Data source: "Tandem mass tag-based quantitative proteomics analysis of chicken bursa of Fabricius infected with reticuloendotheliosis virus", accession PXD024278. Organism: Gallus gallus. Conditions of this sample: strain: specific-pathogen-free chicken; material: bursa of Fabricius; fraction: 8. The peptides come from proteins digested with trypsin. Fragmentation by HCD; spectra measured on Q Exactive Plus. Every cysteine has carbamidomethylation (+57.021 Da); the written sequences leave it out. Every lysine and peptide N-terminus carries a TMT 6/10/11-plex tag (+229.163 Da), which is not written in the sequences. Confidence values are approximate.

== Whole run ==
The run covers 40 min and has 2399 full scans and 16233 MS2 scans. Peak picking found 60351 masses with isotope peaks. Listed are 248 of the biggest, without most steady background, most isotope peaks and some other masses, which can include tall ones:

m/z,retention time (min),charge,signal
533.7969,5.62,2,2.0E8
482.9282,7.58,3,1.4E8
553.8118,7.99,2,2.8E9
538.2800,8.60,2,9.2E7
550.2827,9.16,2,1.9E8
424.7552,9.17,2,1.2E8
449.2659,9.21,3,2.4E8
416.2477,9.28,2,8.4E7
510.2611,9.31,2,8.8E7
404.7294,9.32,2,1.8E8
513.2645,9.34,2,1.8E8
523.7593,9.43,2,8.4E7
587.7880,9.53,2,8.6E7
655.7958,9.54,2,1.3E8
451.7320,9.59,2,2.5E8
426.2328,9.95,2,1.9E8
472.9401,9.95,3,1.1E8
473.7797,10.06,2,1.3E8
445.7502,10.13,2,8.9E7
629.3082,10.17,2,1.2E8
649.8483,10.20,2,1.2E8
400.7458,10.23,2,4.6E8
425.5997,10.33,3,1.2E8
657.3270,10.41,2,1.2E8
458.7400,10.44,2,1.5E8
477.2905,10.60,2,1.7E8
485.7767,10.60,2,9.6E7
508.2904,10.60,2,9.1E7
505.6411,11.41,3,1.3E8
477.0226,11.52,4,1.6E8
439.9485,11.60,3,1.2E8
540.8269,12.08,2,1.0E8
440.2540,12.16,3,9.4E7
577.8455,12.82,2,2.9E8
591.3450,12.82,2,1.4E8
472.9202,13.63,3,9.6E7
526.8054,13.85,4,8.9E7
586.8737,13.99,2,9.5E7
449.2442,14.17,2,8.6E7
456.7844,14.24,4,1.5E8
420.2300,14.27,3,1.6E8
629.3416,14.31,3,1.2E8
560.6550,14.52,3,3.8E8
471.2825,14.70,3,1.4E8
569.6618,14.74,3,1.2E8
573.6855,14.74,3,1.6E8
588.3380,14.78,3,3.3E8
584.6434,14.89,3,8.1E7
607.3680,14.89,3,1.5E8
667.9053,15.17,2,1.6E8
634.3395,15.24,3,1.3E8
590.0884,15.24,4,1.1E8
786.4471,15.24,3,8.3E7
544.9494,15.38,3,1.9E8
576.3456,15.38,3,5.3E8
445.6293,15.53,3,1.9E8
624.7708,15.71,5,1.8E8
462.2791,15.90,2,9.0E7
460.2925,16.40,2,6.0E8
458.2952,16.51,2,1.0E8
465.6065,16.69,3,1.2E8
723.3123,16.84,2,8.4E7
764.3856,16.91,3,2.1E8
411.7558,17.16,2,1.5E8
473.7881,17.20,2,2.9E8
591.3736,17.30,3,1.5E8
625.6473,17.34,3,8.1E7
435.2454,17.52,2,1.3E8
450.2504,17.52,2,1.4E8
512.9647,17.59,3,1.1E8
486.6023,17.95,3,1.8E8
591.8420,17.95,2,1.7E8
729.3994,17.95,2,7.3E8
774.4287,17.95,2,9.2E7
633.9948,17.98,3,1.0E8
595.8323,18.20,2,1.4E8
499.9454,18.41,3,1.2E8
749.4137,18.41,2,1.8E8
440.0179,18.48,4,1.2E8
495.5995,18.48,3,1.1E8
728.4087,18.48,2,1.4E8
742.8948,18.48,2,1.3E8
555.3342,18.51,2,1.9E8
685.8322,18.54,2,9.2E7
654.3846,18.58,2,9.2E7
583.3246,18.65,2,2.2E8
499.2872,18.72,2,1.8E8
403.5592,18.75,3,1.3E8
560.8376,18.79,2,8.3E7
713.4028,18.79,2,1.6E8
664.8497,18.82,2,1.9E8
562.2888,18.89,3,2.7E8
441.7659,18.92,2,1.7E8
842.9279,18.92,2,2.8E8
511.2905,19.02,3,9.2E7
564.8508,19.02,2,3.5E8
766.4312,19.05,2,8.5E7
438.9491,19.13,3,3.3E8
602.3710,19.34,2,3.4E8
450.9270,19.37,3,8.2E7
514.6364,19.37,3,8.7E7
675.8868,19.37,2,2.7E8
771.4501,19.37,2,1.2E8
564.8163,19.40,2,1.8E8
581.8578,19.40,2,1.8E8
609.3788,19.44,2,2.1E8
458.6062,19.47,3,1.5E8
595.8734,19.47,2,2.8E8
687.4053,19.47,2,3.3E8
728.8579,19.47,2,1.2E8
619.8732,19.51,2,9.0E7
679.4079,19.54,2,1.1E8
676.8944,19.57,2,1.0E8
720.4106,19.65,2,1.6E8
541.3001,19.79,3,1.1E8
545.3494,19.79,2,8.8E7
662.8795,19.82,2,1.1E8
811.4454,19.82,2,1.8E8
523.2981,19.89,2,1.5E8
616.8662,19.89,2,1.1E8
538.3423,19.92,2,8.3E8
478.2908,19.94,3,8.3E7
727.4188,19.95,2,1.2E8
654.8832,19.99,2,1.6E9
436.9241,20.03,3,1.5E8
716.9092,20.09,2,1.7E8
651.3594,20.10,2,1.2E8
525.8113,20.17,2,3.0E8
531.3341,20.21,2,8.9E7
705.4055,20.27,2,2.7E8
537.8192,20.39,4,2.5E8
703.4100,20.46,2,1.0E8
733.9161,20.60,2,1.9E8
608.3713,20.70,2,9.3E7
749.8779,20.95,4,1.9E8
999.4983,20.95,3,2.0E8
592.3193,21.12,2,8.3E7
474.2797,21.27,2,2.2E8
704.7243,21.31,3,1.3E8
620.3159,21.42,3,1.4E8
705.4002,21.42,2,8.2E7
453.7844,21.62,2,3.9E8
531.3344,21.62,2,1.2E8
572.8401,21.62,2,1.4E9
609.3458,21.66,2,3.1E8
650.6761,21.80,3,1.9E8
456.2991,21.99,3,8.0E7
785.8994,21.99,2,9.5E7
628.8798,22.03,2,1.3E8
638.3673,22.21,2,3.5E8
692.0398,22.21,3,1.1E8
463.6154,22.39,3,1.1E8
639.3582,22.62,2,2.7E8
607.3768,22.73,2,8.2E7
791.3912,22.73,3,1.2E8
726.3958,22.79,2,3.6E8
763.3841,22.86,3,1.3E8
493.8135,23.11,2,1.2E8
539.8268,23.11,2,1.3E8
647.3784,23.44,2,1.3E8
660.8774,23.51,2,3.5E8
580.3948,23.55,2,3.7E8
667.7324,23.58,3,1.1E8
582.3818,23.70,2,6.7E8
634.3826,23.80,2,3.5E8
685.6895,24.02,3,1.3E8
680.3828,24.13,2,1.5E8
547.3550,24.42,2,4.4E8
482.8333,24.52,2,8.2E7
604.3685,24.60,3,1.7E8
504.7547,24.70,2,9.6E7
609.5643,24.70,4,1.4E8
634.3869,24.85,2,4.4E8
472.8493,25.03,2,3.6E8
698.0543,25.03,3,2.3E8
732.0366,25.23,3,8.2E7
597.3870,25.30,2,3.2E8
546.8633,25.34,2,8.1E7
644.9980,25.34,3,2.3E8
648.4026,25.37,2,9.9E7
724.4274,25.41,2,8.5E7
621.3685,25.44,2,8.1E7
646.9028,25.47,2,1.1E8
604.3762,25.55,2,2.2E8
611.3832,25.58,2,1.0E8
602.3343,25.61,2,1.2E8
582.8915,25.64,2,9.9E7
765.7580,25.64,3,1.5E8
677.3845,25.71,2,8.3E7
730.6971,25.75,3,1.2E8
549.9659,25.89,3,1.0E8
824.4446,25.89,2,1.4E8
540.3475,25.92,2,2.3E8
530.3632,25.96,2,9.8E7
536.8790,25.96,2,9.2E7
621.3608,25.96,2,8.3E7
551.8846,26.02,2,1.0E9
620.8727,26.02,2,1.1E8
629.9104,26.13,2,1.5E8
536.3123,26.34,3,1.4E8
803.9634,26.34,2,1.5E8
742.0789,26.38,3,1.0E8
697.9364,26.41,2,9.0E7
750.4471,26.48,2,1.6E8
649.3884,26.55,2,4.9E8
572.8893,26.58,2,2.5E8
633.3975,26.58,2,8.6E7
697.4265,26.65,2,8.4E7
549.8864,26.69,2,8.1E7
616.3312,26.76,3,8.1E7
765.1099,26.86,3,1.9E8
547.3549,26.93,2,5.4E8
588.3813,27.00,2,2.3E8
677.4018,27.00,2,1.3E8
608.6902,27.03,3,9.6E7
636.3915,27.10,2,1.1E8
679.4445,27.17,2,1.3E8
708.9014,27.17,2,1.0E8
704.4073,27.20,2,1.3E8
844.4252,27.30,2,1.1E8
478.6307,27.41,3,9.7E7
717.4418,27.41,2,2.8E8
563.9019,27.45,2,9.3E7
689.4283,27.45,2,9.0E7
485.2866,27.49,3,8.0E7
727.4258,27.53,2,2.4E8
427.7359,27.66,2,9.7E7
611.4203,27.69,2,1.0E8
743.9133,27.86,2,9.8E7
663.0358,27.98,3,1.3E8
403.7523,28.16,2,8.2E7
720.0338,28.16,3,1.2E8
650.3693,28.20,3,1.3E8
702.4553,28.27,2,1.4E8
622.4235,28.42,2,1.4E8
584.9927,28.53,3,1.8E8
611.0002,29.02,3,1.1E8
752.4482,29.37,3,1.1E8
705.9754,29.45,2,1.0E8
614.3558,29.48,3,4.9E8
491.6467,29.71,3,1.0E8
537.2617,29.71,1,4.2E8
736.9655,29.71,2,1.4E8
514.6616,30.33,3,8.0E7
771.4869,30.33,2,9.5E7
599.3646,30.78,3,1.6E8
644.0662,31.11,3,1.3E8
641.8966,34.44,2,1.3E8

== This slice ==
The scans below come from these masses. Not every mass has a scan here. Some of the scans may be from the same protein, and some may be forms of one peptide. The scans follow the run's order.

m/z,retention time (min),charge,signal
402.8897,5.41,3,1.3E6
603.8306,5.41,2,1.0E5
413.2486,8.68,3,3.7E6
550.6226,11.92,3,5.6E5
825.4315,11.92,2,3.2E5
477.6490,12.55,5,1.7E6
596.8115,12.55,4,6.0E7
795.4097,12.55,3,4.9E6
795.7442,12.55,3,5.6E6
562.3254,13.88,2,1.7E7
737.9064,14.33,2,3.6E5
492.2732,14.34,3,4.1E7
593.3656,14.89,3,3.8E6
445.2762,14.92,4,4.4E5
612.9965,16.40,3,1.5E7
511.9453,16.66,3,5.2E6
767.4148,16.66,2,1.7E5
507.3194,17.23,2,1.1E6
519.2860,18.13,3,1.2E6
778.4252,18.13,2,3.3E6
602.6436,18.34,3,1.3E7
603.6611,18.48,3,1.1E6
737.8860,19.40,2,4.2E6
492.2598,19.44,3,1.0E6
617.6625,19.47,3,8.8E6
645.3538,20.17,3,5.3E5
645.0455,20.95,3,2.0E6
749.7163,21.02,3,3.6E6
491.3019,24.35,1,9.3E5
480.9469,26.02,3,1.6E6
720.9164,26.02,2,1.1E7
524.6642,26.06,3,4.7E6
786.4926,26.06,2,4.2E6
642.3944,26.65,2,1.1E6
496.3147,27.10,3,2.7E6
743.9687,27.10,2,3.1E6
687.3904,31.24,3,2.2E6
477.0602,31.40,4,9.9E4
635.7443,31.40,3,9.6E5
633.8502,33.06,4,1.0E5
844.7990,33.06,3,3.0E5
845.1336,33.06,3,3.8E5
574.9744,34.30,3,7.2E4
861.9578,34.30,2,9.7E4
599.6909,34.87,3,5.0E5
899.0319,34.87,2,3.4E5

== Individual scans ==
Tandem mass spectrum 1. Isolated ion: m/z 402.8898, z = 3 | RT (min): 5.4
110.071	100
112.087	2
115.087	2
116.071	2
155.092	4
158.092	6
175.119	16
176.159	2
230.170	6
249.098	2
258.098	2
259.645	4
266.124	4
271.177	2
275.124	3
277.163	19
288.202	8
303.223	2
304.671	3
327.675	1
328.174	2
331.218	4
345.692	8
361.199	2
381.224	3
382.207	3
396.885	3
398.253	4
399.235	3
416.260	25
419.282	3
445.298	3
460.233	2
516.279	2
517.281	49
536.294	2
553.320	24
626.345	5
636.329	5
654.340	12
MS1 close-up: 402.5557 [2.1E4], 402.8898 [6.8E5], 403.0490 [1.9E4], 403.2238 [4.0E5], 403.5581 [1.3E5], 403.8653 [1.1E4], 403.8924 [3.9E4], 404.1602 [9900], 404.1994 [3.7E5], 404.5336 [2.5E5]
Likeliest peptide: TADHHQLR [almost certain]
Identified fragments: y1 at 175.12, y2 at 288.20, y3 at 416.26, y4 at 553.32, y4++ at 277.16, y5++ at 345.69, b1 at 331.22, b3 at 517.28, b4 at 654.34, b4++ at 327.68, b6++ at 460.23, y1-NH3 at 158.09, y2-NH3 at 271.18, y3-H2O at 398.25, y3-NH3 at 399.24, y4-NH3 at 536.29, b4-H2O at 636.33, a1 at 303.22, a4 at 626.35, parent-H2O+++ at 396.89, int(HQ) at 266.12, int(HH) at 275.12, Imm-H at 110.07, Imm-R-NH3 at 112.09, intact tag at 230.17

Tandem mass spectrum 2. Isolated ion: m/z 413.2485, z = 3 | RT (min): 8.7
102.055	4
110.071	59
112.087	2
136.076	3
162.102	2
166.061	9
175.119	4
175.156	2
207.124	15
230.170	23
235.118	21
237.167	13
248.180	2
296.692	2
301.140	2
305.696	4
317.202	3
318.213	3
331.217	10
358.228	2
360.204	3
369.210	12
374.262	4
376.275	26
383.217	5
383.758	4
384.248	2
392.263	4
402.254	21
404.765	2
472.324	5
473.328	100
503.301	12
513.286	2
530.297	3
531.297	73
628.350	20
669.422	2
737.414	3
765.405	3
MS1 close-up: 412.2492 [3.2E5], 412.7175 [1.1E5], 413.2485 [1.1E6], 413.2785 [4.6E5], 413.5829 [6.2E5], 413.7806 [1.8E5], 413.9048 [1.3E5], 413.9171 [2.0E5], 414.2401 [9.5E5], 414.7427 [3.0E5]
Likeliest peptide: TAEPHPK [almost certain]
Identified fragments: y1 at 376.28, y2 at 473.33, y2++ at 237.17, y3++ at 305.70, b1 at 331.22, b2 at 402.25, b3 at 531.30, b4 at 628.35, b5 at 765.41, b2-H2O at 384.25, b3-H2O at 513.29, a2 at 374.26, a3 at 503.30, a5 at 737.41, int(PH-CO) at 207.12, int(PH) at 235.12, Imm-E at 102.06, Imm-H at 110.07, intact tag at 230.17

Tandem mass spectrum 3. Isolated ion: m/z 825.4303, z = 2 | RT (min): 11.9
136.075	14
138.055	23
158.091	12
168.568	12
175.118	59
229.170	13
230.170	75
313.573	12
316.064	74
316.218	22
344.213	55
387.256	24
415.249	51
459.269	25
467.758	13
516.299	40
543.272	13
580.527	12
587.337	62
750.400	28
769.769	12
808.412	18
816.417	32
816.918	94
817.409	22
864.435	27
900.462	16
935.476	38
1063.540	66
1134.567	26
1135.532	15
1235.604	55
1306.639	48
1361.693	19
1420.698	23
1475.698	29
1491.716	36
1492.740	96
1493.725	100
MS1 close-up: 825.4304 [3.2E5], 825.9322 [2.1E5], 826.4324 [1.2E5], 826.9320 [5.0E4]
Likeliest peptide: NATAYNAQQGLNR [almost certain]
Identified fragments: y1 at 175.12, y4 at 459.27, y8 at 900.46, y10 at 1134.57, y11 at 1235.60, y12 at 1306.64, b1 at 344.21, b2 at 415.25, b3 at 516.30, b4 at 587.34, b5 at 750.40, b6 at 864.44, b7 at 935.48, b8 at 1063.54, b11 at 1361.69, y1-NH3 at 158.09, a1 at 316.22, a2 at 387.26, parent-H2O++ at 816.42, parent-NH3++ at 816.92, Imm-Y at 136.08, intact tag at 230.17

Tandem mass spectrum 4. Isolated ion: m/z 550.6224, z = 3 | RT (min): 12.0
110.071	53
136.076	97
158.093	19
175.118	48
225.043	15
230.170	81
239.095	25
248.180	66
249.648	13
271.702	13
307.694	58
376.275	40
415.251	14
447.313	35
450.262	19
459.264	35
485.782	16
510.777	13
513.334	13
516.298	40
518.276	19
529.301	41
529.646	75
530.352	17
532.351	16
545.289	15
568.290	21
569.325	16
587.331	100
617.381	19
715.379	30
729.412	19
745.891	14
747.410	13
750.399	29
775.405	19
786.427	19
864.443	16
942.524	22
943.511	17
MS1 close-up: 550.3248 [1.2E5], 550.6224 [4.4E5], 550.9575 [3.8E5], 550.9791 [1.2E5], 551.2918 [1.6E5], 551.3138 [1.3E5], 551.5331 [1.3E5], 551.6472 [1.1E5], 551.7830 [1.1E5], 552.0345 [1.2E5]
The same neutral mass as scan 3, in a different charge state and at about the same time. Recurring here: that scan's b2, b3, b4, b5, b6, y1 and y4.
Likeliest peptide: NATAYNAQQGLNR [almost certain]
Identified fragments: y1 at 175.12, y4 at 459.26, y6 at 715.38, y7 at 786.43, b2 at 415.25, b3 at 516.30, b4 at 587.33, b5 at 750.40, b6 at 864.44, y1-NH3 at 158.09, b4-H2O at 569.33, Imm-Y at 136.08, intact tag at 230.17

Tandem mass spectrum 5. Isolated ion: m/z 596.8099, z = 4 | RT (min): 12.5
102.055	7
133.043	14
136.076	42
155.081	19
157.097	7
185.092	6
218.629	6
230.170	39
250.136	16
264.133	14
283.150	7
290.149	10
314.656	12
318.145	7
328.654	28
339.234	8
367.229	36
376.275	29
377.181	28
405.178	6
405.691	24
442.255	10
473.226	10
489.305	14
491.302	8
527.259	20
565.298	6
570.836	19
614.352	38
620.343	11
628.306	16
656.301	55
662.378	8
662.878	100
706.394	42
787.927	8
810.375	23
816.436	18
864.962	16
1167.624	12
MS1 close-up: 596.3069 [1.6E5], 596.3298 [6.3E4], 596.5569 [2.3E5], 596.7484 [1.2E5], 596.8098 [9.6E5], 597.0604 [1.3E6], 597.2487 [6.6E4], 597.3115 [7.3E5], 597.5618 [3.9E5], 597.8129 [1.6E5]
Likeliest peptide: HCEPGYSPSYKEDK [almost certain]
Identified fragments: y1 at 376.28, y2 at 491.30, y3 at 620.34, y4++ at 489.31, y5++ at 570.84, y6++ at 614.35, y7++ at 662.88, y7+++ at 442.26, y8++ at 706.39, y9++ at 787.93, y10++ at 816.44, y11++ at 864.96, b1 at 367.23, b2 at 527.26, b2++ at 264.13, b3 at 656.30, b3++ at 328.65, b4++ at 377.18, b5 at 810.38, b5++ at 405.69, a1 at 339.23, a3 at 628.31, int(PG) at 155.08, int(SP-CO) at 157.10, int(SP) at 185.09, int(PGY) at 318.15, int(PGYS) at 405.18, Imm-E at 102.06, Imm-C(cam) at 133.04, Imm-Y at 136.08, intact tag at 230.17

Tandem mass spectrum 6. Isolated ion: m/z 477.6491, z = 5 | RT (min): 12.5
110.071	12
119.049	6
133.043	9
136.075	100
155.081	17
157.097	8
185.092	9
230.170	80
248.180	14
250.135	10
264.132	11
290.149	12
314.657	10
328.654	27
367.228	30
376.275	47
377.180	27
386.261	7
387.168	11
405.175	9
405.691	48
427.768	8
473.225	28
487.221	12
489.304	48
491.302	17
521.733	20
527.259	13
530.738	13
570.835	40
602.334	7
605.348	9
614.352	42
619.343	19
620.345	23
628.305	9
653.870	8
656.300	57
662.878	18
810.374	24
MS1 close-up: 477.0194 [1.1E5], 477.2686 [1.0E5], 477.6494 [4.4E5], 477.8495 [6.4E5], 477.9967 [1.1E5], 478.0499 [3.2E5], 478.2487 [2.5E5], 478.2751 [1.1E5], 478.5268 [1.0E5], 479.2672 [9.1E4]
The same neutral mass as scan 5, in a different charge state and at about the same time. Shared peaks include that scan's b5++, y1, y2, y3, y4++, y5++, y6++ and y7++.
Likeliest peptide: HCEPGYSPSYKEDK [almost certain]
Identified fragments: y1 at 376.28, y2 at 491.30, y3 at 620.35, y4++ at 489.30, y5++ at 570.84, y6++ at 614.35, y7++ at 662.88, b1 at 367.23, b2 at 527.26, b2++ at 264.13, b3 at 656.30, b3++ at 328.65, b4++ at 377.18, b5 at 810.37, b5++ at 405.69, b6++ at 487.22, b7++ at 530.74, y3-H2O at 602.33, y6-H2O++ at 605.35, y7-H2O++ at 653.87, b7-H2O++ at 521.73, a3 at 628.31, int(PG) at 155.08, int(SP-CO) at 157.10, int(SP) at 185.09, int(PGYS) at 405.18, Imm-H at 110.07, Imm-C(cam) at 133.04, Imm-Y at 136.08, intact tag at 230.17

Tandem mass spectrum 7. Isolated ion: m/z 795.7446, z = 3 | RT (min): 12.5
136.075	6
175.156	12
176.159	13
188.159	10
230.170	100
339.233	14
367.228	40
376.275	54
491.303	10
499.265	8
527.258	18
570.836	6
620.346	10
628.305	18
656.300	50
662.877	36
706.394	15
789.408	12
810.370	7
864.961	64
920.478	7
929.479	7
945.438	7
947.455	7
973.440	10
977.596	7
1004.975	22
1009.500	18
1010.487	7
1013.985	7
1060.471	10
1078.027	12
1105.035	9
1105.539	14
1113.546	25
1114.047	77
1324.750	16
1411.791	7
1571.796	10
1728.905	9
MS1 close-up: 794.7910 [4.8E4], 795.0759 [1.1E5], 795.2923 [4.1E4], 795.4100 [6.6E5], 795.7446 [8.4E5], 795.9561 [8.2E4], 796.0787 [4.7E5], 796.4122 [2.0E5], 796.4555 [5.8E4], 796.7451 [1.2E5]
Likeliest peptide: HCEPGYSPSYKEDK via the M+1 peak [almost certain]
Identified fragments: y1 at 376.28, y2 at 491.30, y3 at 620.35, y4 at 977.60, y5++ at 570.84, y7 at 1324.75, y7++ at 662.88, y8 at 1411.79, y8++ at 706.39, y11 at 1728.91, y11++ at 864.96, y12++ at 929.48, y13++ at 1009.50, b1 at 367.23, b2 at 527.26, b3 at 656.30, b5 at 810.37, b6 at 973.44, b7 at 1060.47, b12++ at 947.46, b13++ at 1004.98, y12-H2O++ at 920.48, a1 at 339.23, a2 at 499.27, a3 at 628.31, a6 at 945.44, parent-H2O+++ at 789.41, Imm-Y at 136.08, intact tag at 230.17

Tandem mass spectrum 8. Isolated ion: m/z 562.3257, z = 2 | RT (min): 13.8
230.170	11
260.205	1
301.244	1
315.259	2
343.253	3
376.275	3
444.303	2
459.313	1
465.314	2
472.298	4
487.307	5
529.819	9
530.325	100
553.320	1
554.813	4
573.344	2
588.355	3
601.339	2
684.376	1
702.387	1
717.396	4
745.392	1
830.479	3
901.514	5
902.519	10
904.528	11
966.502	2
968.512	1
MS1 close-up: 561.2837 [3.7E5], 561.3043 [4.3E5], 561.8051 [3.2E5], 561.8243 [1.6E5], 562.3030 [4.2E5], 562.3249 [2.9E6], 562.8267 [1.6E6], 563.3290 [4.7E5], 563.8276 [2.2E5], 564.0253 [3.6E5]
Likeliest peptide: no reliable match

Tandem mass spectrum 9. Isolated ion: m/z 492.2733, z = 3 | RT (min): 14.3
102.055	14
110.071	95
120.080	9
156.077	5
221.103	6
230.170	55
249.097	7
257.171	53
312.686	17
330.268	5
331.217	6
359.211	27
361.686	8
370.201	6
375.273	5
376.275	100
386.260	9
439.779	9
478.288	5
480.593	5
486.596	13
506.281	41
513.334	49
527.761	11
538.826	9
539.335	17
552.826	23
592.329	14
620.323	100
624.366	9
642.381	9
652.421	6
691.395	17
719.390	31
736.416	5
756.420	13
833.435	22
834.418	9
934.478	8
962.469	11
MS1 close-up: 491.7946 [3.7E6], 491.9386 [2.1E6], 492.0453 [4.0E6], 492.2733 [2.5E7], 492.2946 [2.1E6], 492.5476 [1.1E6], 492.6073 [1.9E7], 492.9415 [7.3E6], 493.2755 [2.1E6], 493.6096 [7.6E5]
Likeliest peptide: EFNVNEHK [almost certain]
Identified fragments: y1 at 376.28, y2 at 513.33, y2++ at 257.17, y3 at 642.38, y4 at 756.42, b1 at 359.21, b2 at 506.28, b3 at 620.32, b4 at 719.39, b5 at 833.44, b6 at 962.47, y3-H2O at 624.37, y3-H2O++ at 312.69, y4-NH3++ at 370.20, a1 at 331.22, a2 at 478.29, a3 at 592.33, a4 at 691.40, a6 at 934.48, parent-NH3+++ at 486.60, Imm-E at 102.06, Imm-H at 110.07, Imm-F at 120.08, intact tag at 230.17

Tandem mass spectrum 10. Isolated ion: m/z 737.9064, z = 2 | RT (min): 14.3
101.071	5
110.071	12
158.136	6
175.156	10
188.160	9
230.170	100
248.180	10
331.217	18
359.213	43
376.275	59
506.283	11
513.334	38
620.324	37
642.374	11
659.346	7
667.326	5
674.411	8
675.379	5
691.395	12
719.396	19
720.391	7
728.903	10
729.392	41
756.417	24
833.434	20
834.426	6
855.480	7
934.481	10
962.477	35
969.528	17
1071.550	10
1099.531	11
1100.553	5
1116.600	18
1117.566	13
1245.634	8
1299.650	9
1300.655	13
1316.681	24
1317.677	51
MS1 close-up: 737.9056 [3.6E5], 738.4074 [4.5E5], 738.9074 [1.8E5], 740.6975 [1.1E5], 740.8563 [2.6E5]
Same neutral mass as scan 9, in a different charge state and at about the same time. The peaks in common include scan 9's b3, b4, b5, b6, y1, y2, y3 and y4.
Likeliest peptide: EFNVNEHK [almost certain]
Identified fragments: y1 at 376.28, y2 at 513.33, y3 at 642.37, y4 at 756.42, y5 at 855.48, y6 at 969.53, y7 at 1116.60, b1 at 359.21, b2 at 506.28, b3 at 620.32, b4 at 719.40, b5 at 833.43, b6 at 962.48, b7 at 1099.53, a1 at 331.22, a4 at 691.40, a6 at 934.48, parent-H2O++ at 728.90, parent-NH3++ at 729.39, Imm-H at 110.07, intact tag at 230.17

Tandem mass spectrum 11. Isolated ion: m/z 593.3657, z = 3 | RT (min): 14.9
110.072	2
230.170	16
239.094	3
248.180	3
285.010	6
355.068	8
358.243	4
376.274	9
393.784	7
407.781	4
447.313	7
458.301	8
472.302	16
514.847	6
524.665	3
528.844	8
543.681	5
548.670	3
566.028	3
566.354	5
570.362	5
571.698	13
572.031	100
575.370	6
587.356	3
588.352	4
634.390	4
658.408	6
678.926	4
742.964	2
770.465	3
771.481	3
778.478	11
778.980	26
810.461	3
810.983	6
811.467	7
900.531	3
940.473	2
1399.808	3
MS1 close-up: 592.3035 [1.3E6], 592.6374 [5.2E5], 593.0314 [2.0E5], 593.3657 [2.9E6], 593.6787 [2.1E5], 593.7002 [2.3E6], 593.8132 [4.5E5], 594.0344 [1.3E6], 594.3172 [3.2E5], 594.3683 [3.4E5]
Likeliest peptide: QKVELM(+15.99)QAK [almost certain]
Identified fragments: y1 at 376.27, y2 at 447.31, y3 at 575.37, b2++ at 358.24, b3++ at 407.78, b4++ at 472.30, b5++ at 528.84, y4-CH4SO at 658.41, y6-CH4SO at 900.53, parent-CH4SO+++ at 572.03, parent-H2O+++ at 587.36, intact tag at 230.17

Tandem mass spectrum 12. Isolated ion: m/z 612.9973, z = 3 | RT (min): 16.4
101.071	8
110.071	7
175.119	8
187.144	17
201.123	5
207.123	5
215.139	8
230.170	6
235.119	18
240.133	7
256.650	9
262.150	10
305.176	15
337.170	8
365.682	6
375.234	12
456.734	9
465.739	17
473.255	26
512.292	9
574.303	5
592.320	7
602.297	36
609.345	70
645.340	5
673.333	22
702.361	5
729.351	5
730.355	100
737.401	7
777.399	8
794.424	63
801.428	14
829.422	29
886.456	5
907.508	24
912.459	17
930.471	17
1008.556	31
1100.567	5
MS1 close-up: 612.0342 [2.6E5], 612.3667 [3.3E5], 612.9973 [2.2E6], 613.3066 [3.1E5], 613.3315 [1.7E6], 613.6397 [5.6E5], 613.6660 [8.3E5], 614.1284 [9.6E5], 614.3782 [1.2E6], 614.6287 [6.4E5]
Likeliest peptide: AGDEAGVTLGQPHLSR [almost certain]
Identified fragments: y1 at 175.12, y2 at 262.15, y3 at 375.23, y4 at 512.29, y4++ at 256.65, y5 at 609.35, y5++ at 305.18, y6 at 737.40, y7 at 794.42, y8 at 907.51, y9 at 1008.56, b3 at 473.26, b4 at 602.30, b5 at 673.33, b6 at 730.36, b7 at 829.42, b8 at 930.47, b10 at 1100.57, y5-NH3 at 592.32, y7-NH3 at 777.40, b8-H2O at 912.46, a4 at 574.30, a5 at 645.34, a6 at 702.36, a7 at 801.43, int(TL-CO) at 187.14, int(VT) at 201.12, int(PH-CO) at 207.12, int(TL) at 215.14, int(PH) at 235.12, Imm-Q at 101.07, Imm-H at 110.07, intact tag at 230.17

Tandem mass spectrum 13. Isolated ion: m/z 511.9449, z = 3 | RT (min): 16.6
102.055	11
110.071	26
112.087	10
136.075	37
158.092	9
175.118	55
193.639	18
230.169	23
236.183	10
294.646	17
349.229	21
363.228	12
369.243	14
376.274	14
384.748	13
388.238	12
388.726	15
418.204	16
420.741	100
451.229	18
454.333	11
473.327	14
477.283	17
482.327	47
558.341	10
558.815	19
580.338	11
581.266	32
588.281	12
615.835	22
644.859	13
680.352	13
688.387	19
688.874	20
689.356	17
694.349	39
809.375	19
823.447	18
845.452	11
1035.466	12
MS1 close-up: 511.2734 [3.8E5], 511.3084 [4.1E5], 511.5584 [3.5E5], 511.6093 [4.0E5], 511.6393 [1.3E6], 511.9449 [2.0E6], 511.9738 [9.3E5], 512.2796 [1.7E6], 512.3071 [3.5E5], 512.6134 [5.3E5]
Likeliest peptide: RLPEDLYNER [almost certain]
Identified fragments: y1 at 175.12, y3 at 418.20, y4 at 581.27, y5 at 694.35, y6 at 809.38, y8 at 1035.47, b1++ at 193.64, b4++ at 363.23, b5++ at 420.74, b6++ at 477.28, b7++ at 558.82, b8++ at 615.84, b9++ at 680.35, y1-NH3 at 158.09, b2-NH3 at 482.33, b5-NH3 at 823.45, Imm-E at 102.06, Imm-R-NH3 at 112.09, Imm-Y at 136.08, intact tag at 230.17

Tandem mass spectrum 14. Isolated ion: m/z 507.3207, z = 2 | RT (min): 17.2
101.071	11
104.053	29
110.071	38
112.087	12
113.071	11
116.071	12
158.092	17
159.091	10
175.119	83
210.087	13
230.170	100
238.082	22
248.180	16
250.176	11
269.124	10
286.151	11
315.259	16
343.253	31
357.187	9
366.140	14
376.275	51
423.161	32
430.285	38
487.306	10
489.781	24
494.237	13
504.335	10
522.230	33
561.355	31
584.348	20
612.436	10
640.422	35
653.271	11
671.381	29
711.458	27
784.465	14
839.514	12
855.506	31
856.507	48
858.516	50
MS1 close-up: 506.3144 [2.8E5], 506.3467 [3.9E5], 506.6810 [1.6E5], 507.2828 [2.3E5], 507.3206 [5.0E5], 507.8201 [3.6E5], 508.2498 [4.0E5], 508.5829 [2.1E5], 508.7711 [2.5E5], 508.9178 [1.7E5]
Likeliest peptide: LSPLAQR [almost certain]
Identified fragments: y1 at 175.12, y5 at 584.35, y6 at 671.38, b1 at 343.25, b2 at 430.29, b4 at 640.42, b5 at 711.46, b6 at 839.51, y1-NH3 at 158.09, y2-NH3 at 286.15, y3-NH3 at 357.19, a1 at 315.26, Imm-Q at 101.07, Imm-R-NH3 at 112.09, intact tag at 230.17

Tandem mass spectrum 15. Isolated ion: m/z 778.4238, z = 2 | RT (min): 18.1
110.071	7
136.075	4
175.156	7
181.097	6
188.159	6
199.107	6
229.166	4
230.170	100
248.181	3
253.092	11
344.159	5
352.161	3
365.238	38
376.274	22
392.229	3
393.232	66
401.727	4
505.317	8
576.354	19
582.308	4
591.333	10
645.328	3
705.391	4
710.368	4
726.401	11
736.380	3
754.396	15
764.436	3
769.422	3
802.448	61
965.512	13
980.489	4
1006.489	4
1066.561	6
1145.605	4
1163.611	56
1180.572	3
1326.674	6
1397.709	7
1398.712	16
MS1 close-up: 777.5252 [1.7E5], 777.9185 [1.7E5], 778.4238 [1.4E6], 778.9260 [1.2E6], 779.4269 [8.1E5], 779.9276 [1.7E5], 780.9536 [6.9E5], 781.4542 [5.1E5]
Likeliest peptide: YPTYPEAEK [almost certain]
Identified fragments: y1 at 376.27, y2 at 505.32, y3 at 576.35, y4 at 705.39, y5 at 802.45, y5++ at 401.73, y6 at 965.51, y7 at 1066.56, y8 at 1163.61, y8++ at 582.31, b1 at 393.23, b3 at 591.33, b4 at 754.40, b6 at 980.49, b8 at 1180.57, y8-H2O at 1145.61, b4-H2O at 736.38, a1 at 365.24, a4 at 726.40, parent-H2O++ at 769.42, int(PT-H2O) at 181.10, int(PT) at 199.11, Imm-Y at 136.08, intact tag at 230.17

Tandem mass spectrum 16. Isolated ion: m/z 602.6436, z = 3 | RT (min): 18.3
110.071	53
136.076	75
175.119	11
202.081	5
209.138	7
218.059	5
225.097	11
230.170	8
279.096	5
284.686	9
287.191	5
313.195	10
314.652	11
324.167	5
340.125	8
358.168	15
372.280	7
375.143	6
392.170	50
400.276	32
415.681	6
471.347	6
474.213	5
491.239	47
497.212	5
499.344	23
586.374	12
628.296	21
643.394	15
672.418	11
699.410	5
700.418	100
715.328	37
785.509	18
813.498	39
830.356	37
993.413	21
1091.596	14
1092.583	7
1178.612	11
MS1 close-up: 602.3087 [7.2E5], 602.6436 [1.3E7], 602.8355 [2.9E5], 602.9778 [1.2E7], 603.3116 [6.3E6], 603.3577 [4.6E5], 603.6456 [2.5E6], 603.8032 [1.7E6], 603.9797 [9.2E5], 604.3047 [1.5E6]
Likeliest peptide: GLVSGGLYDSHVGCR [almost certain]
Identified fragments: y1 at 175.12, y3 at 392.17, y4 at 491.24, y5 at 628.30, y5++ at 314.65, y6 at 715.33, y6++ at 358.17, y7 at 830.36, y7++ at 415.68, y8 at 993.41, y8++ at 497.21, b1 at 287.19, b2 at 400.28, b3 at 499.34, b4 at 586.37, b5 at 643.39, b6 at 700.42, b7 at 813.50, b9 at 1091.60, b10 at 1178.61, y3-NH3 at 375.14, y4-NH3 at 474.21, a2 at 372.28, a3 at 471.35, a6 at 672.42, a7 at 785.51, int(SGG) at 202.08, int(GC) at 218.06, int(SH) at 225.10, int(YD) at 279.10, int(SHV) at 324.17, int(DSH) at 340.13, Imm-H at 110.07, Imm-Y at 136.08, intact tag at 230.17

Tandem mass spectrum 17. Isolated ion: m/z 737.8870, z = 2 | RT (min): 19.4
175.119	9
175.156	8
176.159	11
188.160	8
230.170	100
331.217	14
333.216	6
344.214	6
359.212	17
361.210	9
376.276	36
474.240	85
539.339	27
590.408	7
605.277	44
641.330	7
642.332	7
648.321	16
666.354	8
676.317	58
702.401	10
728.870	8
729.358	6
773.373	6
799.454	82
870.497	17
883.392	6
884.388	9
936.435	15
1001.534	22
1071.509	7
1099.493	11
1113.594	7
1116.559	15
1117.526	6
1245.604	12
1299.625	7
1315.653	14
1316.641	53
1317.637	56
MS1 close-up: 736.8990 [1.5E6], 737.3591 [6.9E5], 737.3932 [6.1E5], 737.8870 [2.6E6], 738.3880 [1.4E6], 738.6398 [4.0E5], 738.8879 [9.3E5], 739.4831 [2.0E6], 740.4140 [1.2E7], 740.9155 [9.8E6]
Likeliest peptide: EDMAPYYK [almost certain]
Identified fragments: y1 at 376.28, y2 at 539.34, y3 at 702.40, y4 at 799.45, y5 at 870.50, y6 at 1001.53, y7 at 1116.56, b1 at 359.21, b2 at 474.24, b3 at 605.28, b4 at 676.32, b5 at 773.37, b6 at 936.44, b7 at 1099.49, a1 at 331.22, a4 at 648.32, intact tag at 230.17

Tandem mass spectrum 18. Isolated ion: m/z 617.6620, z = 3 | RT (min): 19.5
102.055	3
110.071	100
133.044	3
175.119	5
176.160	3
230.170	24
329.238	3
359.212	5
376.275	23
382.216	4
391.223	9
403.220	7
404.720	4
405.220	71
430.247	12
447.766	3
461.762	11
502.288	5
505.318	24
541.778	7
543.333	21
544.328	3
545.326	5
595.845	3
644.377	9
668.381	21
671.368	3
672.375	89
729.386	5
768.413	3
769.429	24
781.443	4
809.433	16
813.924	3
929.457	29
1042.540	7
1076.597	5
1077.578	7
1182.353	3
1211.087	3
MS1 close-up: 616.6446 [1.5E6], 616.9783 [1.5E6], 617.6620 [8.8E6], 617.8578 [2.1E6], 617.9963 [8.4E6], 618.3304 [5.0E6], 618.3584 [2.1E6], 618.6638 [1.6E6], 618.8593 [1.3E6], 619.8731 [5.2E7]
Likeliest peptide: EALEHLCTYEK [almost certain]
Identified fragments: y1 at 376.28, y2 at 505.32, y3 at 668.38, y4 at 769.43, y5 at 929.46, y6 at 1042.54, b1 at 359.21, b2 at 430.25, b3 at 543.33, b4 at 672.38, b5 at 809.43, b5++ at 405.22, b6++ at 461.76, b7++ at 541.78, a4 at 644.38, a5 at 781.44, Imm-E at 102.06, Imm-H at 110.07, Imm-C(cam) at 133.04, intact tag at 230.17

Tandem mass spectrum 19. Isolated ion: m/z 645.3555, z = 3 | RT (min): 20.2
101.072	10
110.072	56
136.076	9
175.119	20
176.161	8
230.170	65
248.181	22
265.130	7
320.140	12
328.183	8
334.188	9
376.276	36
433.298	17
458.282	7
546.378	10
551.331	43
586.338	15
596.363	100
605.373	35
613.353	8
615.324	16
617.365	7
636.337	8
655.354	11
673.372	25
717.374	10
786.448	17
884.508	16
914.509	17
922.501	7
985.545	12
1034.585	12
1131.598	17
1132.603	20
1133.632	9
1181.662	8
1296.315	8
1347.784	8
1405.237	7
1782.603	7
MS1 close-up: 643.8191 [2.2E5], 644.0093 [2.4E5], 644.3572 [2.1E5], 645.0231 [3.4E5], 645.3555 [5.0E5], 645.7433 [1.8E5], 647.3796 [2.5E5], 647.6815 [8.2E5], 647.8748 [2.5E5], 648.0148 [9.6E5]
Likeliest peptide: DLQSLQAPVHPVPM(+15.99)R via the M+1 peak [highly likely]
Identified fragments: y1 at 175.12, y5 at 615.32, b2 at 458.28, b3 at 586.34, b4 at 673.37, b5 at 786.45, b6 at 914.51, b7 at 985.55, b9 at 1181.66, y8-CH4SO at 884.51, b4-H2O at 655.35, int(PVH) at 334.19, Imm-Q at 101.07, Imm-H at 110.07, intact tag at 230.17

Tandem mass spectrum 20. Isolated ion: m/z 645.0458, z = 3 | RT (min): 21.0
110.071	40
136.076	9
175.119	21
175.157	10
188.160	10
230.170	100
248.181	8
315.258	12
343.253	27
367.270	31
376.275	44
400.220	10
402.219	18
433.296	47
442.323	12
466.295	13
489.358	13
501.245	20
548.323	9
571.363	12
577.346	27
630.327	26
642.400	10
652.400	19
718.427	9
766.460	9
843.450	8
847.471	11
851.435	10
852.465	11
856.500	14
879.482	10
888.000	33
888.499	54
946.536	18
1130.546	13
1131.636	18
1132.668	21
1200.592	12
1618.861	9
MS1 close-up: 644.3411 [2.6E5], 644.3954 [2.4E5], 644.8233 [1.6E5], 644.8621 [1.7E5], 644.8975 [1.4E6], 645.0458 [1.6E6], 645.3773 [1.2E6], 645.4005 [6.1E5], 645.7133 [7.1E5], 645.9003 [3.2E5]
Likeliest peptide: GDIDVNLEDKK [almost certain]
Identified fragments: y1 at 376.28, y2++ at 367.27, y7++ at 652.40, y9++ at 766.46, b2 at 402.22, b4 at 630.33, b6 at 843.45, b9 at 1200.59, intact tag at 230.17

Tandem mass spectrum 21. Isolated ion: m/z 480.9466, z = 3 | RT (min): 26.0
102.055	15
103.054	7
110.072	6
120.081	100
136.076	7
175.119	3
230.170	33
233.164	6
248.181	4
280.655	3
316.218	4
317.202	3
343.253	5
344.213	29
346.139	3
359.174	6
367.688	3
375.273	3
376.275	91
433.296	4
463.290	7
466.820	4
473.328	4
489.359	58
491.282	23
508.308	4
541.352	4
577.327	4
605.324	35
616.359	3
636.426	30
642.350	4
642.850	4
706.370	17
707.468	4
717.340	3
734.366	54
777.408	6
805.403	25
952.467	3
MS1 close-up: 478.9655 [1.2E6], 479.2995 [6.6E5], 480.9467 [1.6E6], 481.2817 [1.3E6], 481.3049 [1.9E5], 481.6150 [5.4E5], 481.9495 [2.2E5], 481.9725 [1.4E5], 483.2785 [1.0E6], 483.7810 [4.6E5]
Likeliest peptide: NFNEAFLK [almost certain]
Identified fragments: y1 at 376.28, y2 at 489.36, y3 at 636.43, y4 at 707.47, b1 at 344.21, b2 at 491.28, b3 at 605.32, b4 at 734.37, b5 at 805.40, b6 at 952.47, b4-NH3 at 717.34, a1 at 316.22, a2 at 463.29, a3 at 577.33, a4 at 706.37, a5 at 777.41, Imm-E at 102.06, Imm-F at 120.08, intact tag at 230.17

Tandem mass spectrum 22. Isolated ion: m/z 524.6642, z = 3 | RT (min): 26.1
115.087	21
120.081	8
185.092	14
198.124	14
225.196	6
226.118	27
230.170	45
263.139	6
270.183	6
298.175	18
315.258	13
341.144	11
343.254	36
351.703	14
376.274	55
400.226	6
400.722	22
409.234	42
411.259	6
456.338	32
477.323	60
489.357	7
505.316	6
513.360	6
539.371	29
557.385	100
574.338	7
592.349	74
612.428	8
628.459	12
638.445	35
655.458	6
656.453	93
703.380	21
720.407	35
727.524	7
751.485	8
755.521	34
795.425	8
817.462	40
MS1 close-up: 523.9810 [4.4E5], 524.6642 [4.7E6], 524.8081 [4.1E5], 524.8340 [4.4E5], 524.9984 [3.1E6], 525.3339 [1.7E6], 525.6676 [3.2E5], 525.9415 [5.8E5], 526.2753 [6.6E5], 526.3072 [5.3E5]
Likeliest peptide: IITVVPQDTK [almost certain]
Identified fragments: y1 at 376.27, y2 at 477.32, y3 at 592.35, y4 at 720.41, y5 at 817.46, y5++ at 409.23, b1 at 343.25, b2 at 456.34, b3 at 557.39, b4 at 656.45, b5 at 755.52, y3-H2O at 574.34, y4-NH3 at 703.38, y4-H2O++ at 351.70, y5-H2O++ at 400.23, y5-NH3++ at 400.72, b3-H2O at 539.37, b4-H2O at 638.45, a1 at 315.26, a4 at 628.46, a5 at 727.52, int(PQ-CO) at 198.12, int(PQ) at 226.12, int(PQD) at 341.14, intact tag at 230.17

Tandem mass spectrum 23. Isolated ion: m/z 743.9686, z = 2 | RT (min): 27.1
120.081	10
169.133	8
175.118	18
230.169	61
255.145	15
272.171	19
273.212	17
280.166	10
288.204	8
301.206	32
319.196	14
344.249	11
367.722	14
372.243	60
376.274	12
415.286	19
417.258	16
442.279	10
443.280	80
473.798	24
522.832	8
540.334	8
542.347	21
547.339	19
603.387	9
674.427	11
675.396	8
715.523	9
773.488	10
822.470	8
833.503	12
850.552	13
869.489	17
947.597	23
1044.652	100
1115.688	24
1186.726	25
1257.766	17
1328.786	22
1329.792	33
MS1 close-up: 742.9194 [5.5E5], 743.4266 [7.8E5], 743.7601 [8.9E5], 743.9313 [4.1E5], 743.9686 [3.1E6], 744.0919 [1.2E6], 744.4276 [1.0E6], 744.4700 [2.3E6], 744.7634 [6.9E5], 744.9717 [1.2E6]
Likeliest peptide: AAAPPPVLVAVPR [almost certain]
Identified fragments: y1 at 175.12, y2 at 272.17, y4 at 442.28, y8 at 850.55, y9 at 947.60, y10 at 1044.65, y10++ at 522.83, y11 at 1115.69, y12 at 1186.73, b1 at 301.21, b2 at 372.24, b3 at 443.28, b4 at 540.33, b7 at 833.50, y2-NH3 at 255.15, a1 at 273.21, a2 at 344.25, a3 at 415.29, int(PPPVLV) at 603.39, intact tag at 230.17
Likely co-fragmented peptide: IAQPETPVTLQFQGNK, 3+, precursor 743.76. Ions: y1 at 376.27, b3 at 542.35, y3 at 547.34, y4 at 675.40, y5 at 822.47, b6 at 869.49

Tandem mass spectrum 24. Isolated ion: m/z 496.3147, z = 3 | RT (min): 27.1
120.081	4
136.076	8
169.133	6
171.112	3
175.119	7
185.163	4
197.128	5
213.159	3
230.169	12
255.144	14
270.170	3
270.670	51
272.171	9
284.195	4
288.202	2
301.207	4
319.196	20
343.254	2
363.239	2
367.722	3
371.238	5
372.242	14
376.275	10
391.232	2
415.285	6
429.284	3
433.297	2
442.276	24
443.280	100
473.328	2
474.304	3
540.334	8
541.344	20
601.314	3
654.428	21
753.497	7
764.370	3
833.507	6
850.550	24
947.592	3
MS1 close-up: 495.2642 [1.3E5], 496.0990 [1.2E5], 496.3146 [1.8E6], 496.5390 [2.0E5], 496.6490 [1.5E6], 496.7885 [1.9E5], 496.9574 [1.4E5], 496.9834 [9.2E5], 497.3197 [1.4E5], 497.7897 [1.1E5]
Same neutral mass as scan 23, at another charge and at about the same time. Recurring here: scan 23's b2, b3, b4, b7, y1, y2, y4 and y8.
Likeliest peptide: AAAPPPVLVAVPR [almost certain]
Identified fragments: y1 at 175.12, y2 at 272.17, y3 at 371.24, y4 at 442.28, y5 at 541.34, y6 at 654.43, y7 at 753.50, y8 at 850.55, y9++ at 474.30, b1 at 301.21, b2 at 372.24, b3 at 443.28, b4 at 540.33, b7 at 833.51, y2-NH3 at 255.14, a3 at 415.29, int(PV-CO) at 169.13, int(VA) at 171.11, int(VL-CO) at 185.16, int(PV) at 197.13, int(VL) at 213.16, int(LVA) at 284.20, int(PPPV) at 391.23, intact tag at 230.17

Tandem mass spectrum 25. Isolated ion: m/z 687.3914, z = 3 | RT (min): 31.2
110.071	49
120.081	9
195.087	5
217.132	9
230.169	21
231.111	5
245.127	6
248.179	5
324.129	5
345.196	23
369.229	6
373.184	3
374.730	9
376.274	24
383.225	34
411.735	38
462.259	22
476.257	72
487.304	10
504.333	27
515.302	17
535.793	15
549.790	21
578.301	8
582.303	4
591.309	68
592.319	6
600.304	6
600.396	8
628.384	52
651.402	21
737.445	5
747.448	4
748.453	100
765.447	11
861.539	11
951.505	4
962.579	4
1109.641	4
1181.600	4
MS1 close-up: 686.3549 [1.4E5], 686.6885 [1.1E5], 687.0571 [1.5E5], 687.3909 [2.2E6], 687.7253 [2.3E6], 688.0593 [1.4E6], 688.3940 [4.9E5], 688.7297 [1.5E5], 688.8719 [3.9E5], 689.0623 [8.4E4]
Likeliest peptide: N(+0.98)GLLHGEFTLPFQK [almost certain]
Identified fragments: y1 at 376.27, y2 at 504.33, y3 at 651.40, y4 at 748.45, y4++ at 374.73, y5 at 861.54, y6 at 962.58, y7 at 1109.64, b1 at 345.20, b3 at 515.30, b4 at 628.38, b5 at 765.45, b5++ at 383.23, b6++ at 411.74, b7 at 951.51, b7++ at 476.26, b8++ at 549.79, b9-H2O at 1181.60, b9-H2O++ at 591.31, a3 at 487.30, a5 at 737.45, int(HG) at 195.09, int(PF-CO) at 217.13, int(PF) at 245.13, int(HGE) at 324.13, int(PFQ) at 373.18, Imm-H at 110.07, Imm-F at 120.08, intact tag at 230.17

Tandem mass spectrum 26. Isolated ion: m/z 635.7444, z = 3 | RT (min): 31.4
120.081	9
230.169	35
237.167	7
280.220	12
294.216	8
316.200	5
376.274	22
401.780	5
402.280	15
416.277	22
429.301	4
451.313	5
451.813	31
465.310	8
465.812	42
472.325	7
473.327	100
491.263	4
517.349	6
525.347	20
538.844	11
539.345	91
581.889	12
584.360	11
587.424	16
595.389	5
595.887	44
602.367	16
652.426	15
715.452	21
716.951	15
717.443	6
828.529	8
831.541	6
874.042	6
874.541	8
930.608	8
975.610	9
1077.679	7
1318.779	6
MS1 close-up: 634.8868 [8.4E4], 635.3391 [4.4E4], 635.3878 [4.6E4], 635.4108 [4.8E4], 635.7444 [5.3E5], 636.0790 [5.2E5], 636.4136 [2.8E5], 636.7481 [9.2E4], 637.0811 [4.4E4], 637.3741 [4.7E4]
Likeliest peptide: KPFVFILEPK [almost certain]
Identified fragments: y1 at 376.27, y2 at 473.33, y2++ at 237.17, y3 at 602.37, y4 at 715.45, y5 at 828.53, y6 at 975.61, y9 at 1318.78, b1 at 587.42, b1++ at 294.22, b3 at 831.54, b3++ at 416.28, b4 at 930.61, b4++ at 465.81, b5 at 1077.68, b5++ at 539.35, b6++ at 595.89, b7++ at 652.43, b8++ at 716.95, y3-H2O at 584.36, int(PFVF) at 491.26, Imm-F at 120.08, intact tag at 230.17

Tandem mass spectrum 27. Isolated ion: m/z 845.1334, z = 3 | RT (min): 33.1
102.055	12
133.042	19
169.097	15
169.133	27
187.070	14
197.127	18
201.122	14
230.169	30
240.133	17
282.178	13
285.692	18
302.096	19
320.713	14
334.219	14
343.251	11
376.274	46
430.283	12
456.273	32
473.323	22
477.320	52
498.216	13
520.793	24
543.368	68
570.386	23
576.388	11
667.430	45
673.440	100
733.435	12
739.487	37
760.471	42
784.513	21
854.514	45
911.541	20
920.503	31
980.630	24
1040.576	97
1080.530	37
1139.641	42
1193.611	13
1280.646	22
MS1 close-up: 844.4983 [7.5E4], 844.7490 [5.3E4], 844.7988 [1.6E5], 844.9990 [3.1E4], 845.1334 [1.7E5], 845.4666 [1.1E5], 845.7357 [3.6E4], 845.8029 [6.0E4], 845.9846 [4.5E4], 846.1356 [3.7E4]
Likeliest peptide: LSLPVDGEVISLCCSPVTK via the M+1 peak [almost certain]
Identified fragments: y1 at 376.27, y2 at 477.32, y3 at 576.39, y4 at 673.44, y5 at 760.47, y6 at 920.50, y7 at 1080.53, y8 at 1193.61, y9 at 1280.65, b1 at 343.25, b2 at 430.28, b3 at 543.37, b5 at 739.49, b6 at 854.51, b7 at 911.54, b8 at 1040.58, b9 at 1139.64, int(PV-CO) at 169.13, int(GE) at 187.07, int(PV) at 197.13, int(SL) at 201.12, int(DGE) at 302.10, int(PVDGE) at 498.22, Imm-E at 102.06, Imm-C(cam) at 133.04, intact tag at 230.17

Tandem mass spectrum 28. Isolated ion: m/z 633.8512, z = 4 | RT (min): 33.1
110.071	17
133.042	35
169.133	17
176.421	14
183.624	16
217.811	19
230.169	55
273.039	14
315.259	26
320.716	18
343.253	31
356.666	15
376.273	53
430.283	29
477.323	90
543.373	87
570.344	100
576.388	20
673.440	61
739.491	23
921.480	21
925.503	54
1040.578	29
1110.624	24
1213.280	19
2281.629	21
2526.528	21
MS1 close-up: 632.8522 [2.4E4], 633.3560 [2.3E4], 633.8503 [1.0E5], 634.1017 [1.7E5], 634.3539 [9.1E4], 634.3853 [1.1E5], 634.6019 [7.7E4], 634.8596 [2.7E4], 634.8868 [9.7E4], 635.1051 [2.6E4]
Likeliest peptide: LSLPVDGEVISLCCSPVTK [almost certain]
Identified fragments: y1 at 376.27, y2 at 477.32, y3 at 576.39, y4 at 673.44, b1 at 343.25, b2 at 430.28, b3 at 543.37, b5 at 739.49, b8 at 1040.58, a1 at 315.26, Imm-C(cam) at 133.04, intact tag at 230.17

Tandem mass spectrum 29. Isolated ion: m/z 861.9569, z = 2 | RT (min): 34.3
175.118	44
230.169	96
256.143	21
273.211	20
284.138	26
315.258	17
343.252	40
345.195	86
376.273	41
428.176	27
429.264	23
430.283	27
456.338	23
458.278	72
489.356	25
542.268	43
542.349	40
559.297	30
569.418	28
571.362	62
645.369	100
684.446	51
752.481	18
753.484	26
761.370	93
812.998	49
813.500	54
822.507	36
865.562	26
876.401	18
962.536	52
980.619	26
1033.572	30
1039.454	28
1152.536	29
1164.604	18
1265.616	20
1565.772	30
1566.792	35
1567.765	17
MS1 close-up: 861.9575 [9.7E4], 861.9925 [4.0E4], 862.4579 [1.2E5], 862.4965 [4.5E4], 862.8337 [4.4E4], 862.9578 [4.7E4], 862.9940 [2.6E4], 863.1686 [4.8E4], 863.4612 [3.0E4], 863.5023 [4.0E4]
Likeliest peptide: DLLLYDAMPWTR [almost certain]
Identified fragments: y1 at 175.12, y4 at 559.30, y6 at 761.37, y7 at 876.40, y8 at 1039.45, y9 at 1152.54, y10 at 1265.62, b1 at 345.20, b2 at 458.28, b3 at 571.36, b4 at 684.45, b6 at 962.54, b7 at 1033.57, b8 at 1164.60, y4-NH3 at 542.27, a2 at 430.28, int(PW-CO) at 256.14, int(PW) at 284.14, intact tag at 230.17

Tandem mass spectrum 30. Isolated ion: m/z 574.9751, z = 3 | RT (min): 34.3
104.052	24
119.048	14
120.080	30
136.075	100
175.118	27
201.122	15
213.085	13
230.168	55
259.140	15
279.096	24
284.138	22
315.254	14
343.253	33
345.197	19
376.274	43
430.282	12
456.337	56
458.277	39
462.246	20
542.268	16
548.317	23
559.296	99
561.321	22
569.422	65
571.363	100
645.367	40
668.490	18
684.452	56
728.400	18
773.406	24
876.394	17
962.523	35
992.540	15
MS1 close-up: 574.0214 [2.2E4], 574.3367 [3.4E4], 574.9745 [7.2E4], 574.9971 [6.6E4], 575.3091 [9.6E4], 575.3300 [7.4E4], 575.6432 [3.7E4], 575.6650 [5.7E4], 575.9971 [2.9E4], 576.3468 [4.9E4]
The same neutral mass as scan 29, in a different charge state and at about the same time. The peaks in common include scan 29's b1, b2, b3, b4, b6, y1, y4 and y7.
Likeliest peptide: DLLLYDAMPWTR [almost certain]
Identified fragments: y1 at 175.12, y3 at 462.25, y4 at 559.30, y7 at 876.39, b1 at 345.20, b2 at 458.28, b3 at 571.36, b4 at 684.45, b6 at 962.52, y2-NH3 at 259.14, y4-NH3 at 542.27, a2 at 430.28, int(YD) at 279.10, int(PW) at 284.14, Imm-M at 104.05, Imm-Y at 136.08, intact tag at 230.17

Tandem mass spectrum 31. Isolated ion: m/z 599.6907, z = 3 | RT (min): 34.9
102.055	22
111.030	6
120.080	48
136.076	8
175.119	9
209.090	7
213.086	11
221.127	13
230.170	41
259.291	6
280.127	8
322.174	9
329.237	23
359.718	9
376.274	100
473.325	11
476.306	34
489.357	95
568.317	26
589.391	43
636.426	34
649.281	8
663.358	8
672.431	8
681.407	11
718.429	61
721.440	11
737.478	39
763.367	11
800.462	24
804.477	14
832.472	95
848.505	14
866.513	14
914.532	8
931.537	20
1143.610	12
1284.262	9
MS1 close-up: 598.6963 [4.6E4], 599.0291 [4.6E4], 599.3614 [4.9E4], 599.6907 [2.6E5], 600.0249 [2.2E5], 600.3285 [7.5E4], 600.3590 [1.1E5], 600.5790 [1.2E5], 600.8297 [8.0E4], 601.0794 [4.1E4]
Likeliest peptide: VFLENVETFIK [almost certain]
Identified fragments: y1 at 376.27, y2 at 489.36, y3 at 636.43, y4 at 737.48, y5 at 866.51, b1 at 329.24, b2 at 476.31, b3 at 589.39, b4 at 718.43, b5 at 832.47, b6 at 931.54, y5-H2O at 848.51, b8-H2O at 1143.61, a5 at 804.48, Imm-E at 102.06, Imm-F at 120.08, intact tag at 230.17

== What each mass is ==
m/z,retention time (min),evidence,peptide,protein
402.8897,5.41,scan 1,TADHHQLR,PKP3
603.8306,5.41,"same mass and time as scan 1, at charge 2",TADHHQLR,PKP3
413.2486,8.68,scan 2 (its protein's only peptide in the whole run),TAEPHPK,HSDL2 (rests on one peptide)
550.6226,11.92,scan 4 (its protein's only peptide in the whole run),NATAYNAQQGLNR,TAF1 (rests on one peptide)
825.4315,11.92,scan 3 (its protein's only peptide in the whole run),NATAYNAQQGLNR,TAF1 (rests on one peptide)
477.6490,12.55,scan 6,HCEPGYSPSYKEDK,CTSB
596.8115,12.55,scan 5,HCEPGYSPSYKEDK,CTSB
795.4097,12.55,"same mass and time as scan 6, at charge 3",HCEPGYSPSYKEDK,CTSB
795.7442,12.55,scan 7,HCEPGYSPSYKEDK via the M+1 peak,CTSB
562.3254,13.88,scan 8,unknown,-
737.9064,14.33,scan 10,EFNVNEHK,PLCG2
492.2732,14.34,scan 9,EFNVNEHK,PLCG2
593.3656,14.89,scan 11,QKVELM(+15.99)QAK,APOA1
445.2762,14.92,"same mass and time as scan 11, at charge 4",QKVELM(+15.99)QAK,APOA1
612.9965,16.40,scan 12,AGDEAGVTLGQPHLSR,EIF2S3
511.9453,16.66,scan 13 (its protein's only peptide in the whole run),RLPEDLYNER,UQCRB (rests on one peptide)
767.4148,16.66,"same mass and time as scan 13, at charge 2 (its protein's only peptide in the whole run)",RLPEDLYNER,UQCRB (rests on one peptide)
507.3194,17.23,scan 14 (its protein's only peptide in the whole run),LSPLAQR,COMMD9 (rests on one peptide)
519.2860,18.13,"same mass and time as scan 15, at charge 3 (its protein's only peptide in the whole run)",YPTYPEAEK,FUT8 (rests on one peptide)
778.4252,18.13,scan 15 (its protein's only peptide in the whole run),YPTYPEAEK,FUT8 (rests on one peptide)
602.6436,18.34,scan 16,GLVSGGLYDSHVGCR,CTSB
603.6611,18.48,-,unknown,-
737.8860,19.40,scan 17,EDMAPYYK,APOA1
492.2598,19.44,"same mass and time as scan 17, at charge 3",EDMAPYYK,APOA1
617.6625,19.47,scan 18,EALEHLCTYEK,NAA15
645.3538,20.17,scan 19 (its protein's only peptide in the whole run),DLQSLQAPVHPVPM(+15.99)R via the M+1 peak,NBEAL2 (rests on one peptide)
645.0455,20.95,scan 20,GDIDVNLEDKK,PLCG2
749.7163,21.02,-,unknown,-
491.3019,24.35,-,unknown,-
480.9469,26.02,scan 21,NFNEAFLK,NAA15
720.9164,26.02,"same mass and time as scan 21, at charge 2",NFNEAFLK,NAA15
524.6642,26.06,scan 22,IITVVPQDTK,IKBKAP
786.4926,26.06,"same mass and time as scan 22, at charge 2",IITVVPQDTK,IKBKAP
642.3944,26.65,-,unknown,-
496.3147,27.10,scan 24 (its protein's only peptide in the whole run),AAAPPPVLVAVPR,RBM34 (rests on one peptide)
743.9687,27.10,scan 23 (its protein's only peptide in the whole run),AAAPPPVLVAVPR,RBM34 (rests on one peptide)
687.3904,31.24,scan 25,N(+0.98)GLLHGEFTLPFQK,IKBKAP
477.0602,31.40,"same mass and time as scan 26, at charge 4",KPFVFILEPK,PLCG2
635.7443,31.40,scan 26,KPFVFILEPK,PLCG2
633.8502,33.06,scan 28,LSLPVDGEVISLCCSPVTK,IKBKAP
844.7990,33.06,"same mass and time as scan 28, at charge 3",LSLPVDGEVISLCCSPVTK,IKBKAP
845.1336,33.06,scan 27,LSLPVDGEVISLCCSPVTK via the M+1 peak,IKBKAP
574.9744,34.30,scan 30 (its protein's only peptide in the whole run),DLLLYDAMPWTR,SNTB2 (rests on one peptide)
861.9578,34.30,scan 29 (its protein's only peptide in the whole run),DLLLYDAMPWTR,SNTB2 (rests on one peptide)
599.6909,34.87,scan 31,VFLENVETFIK,IKBKAP
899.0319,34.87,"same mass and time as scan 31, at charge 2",VFLENVETFIK,IKBKAP

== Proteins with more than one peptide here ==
- Scans 5, 6, 7 and 16: 2 peptides of Cathepsin B (CTSB, P43233). These scans cover residues 166-180 and 211-224 of its 340 residues.
- Scans 9, 10, 20 and 26: 3 peptides of 1-phosphatidylinositol 4,5-bisphosphate phosphodiesterase gamma (PLCG2, A0A8V0XNI4). These scans cover residues 515-525, 923-932 and 1287-1294 of its 1318 residues.
- Scans 11 and 17: 2 peptides of Apolipoprotein A-I (APOA1, P08250). These scans cover residues 85-92 and 155-163 of its 264 residues.
- Scans 18 and 21: 2 peptides of N-alpha-acetyltransferase 15, NatA auxiliary subunit (NAA15, F1NVR6). These scans cover residues 208-218 and 748-755 of its 865 residues.
- Scans 22, 25, 27, 28 and 31: 4 peptides of Elongator complex protein 1 (IKBKAP, A0A8V0Y4F4). These scans cover residues 272-285, 549-567, 697-706 and 762-772 of its 1334 residues.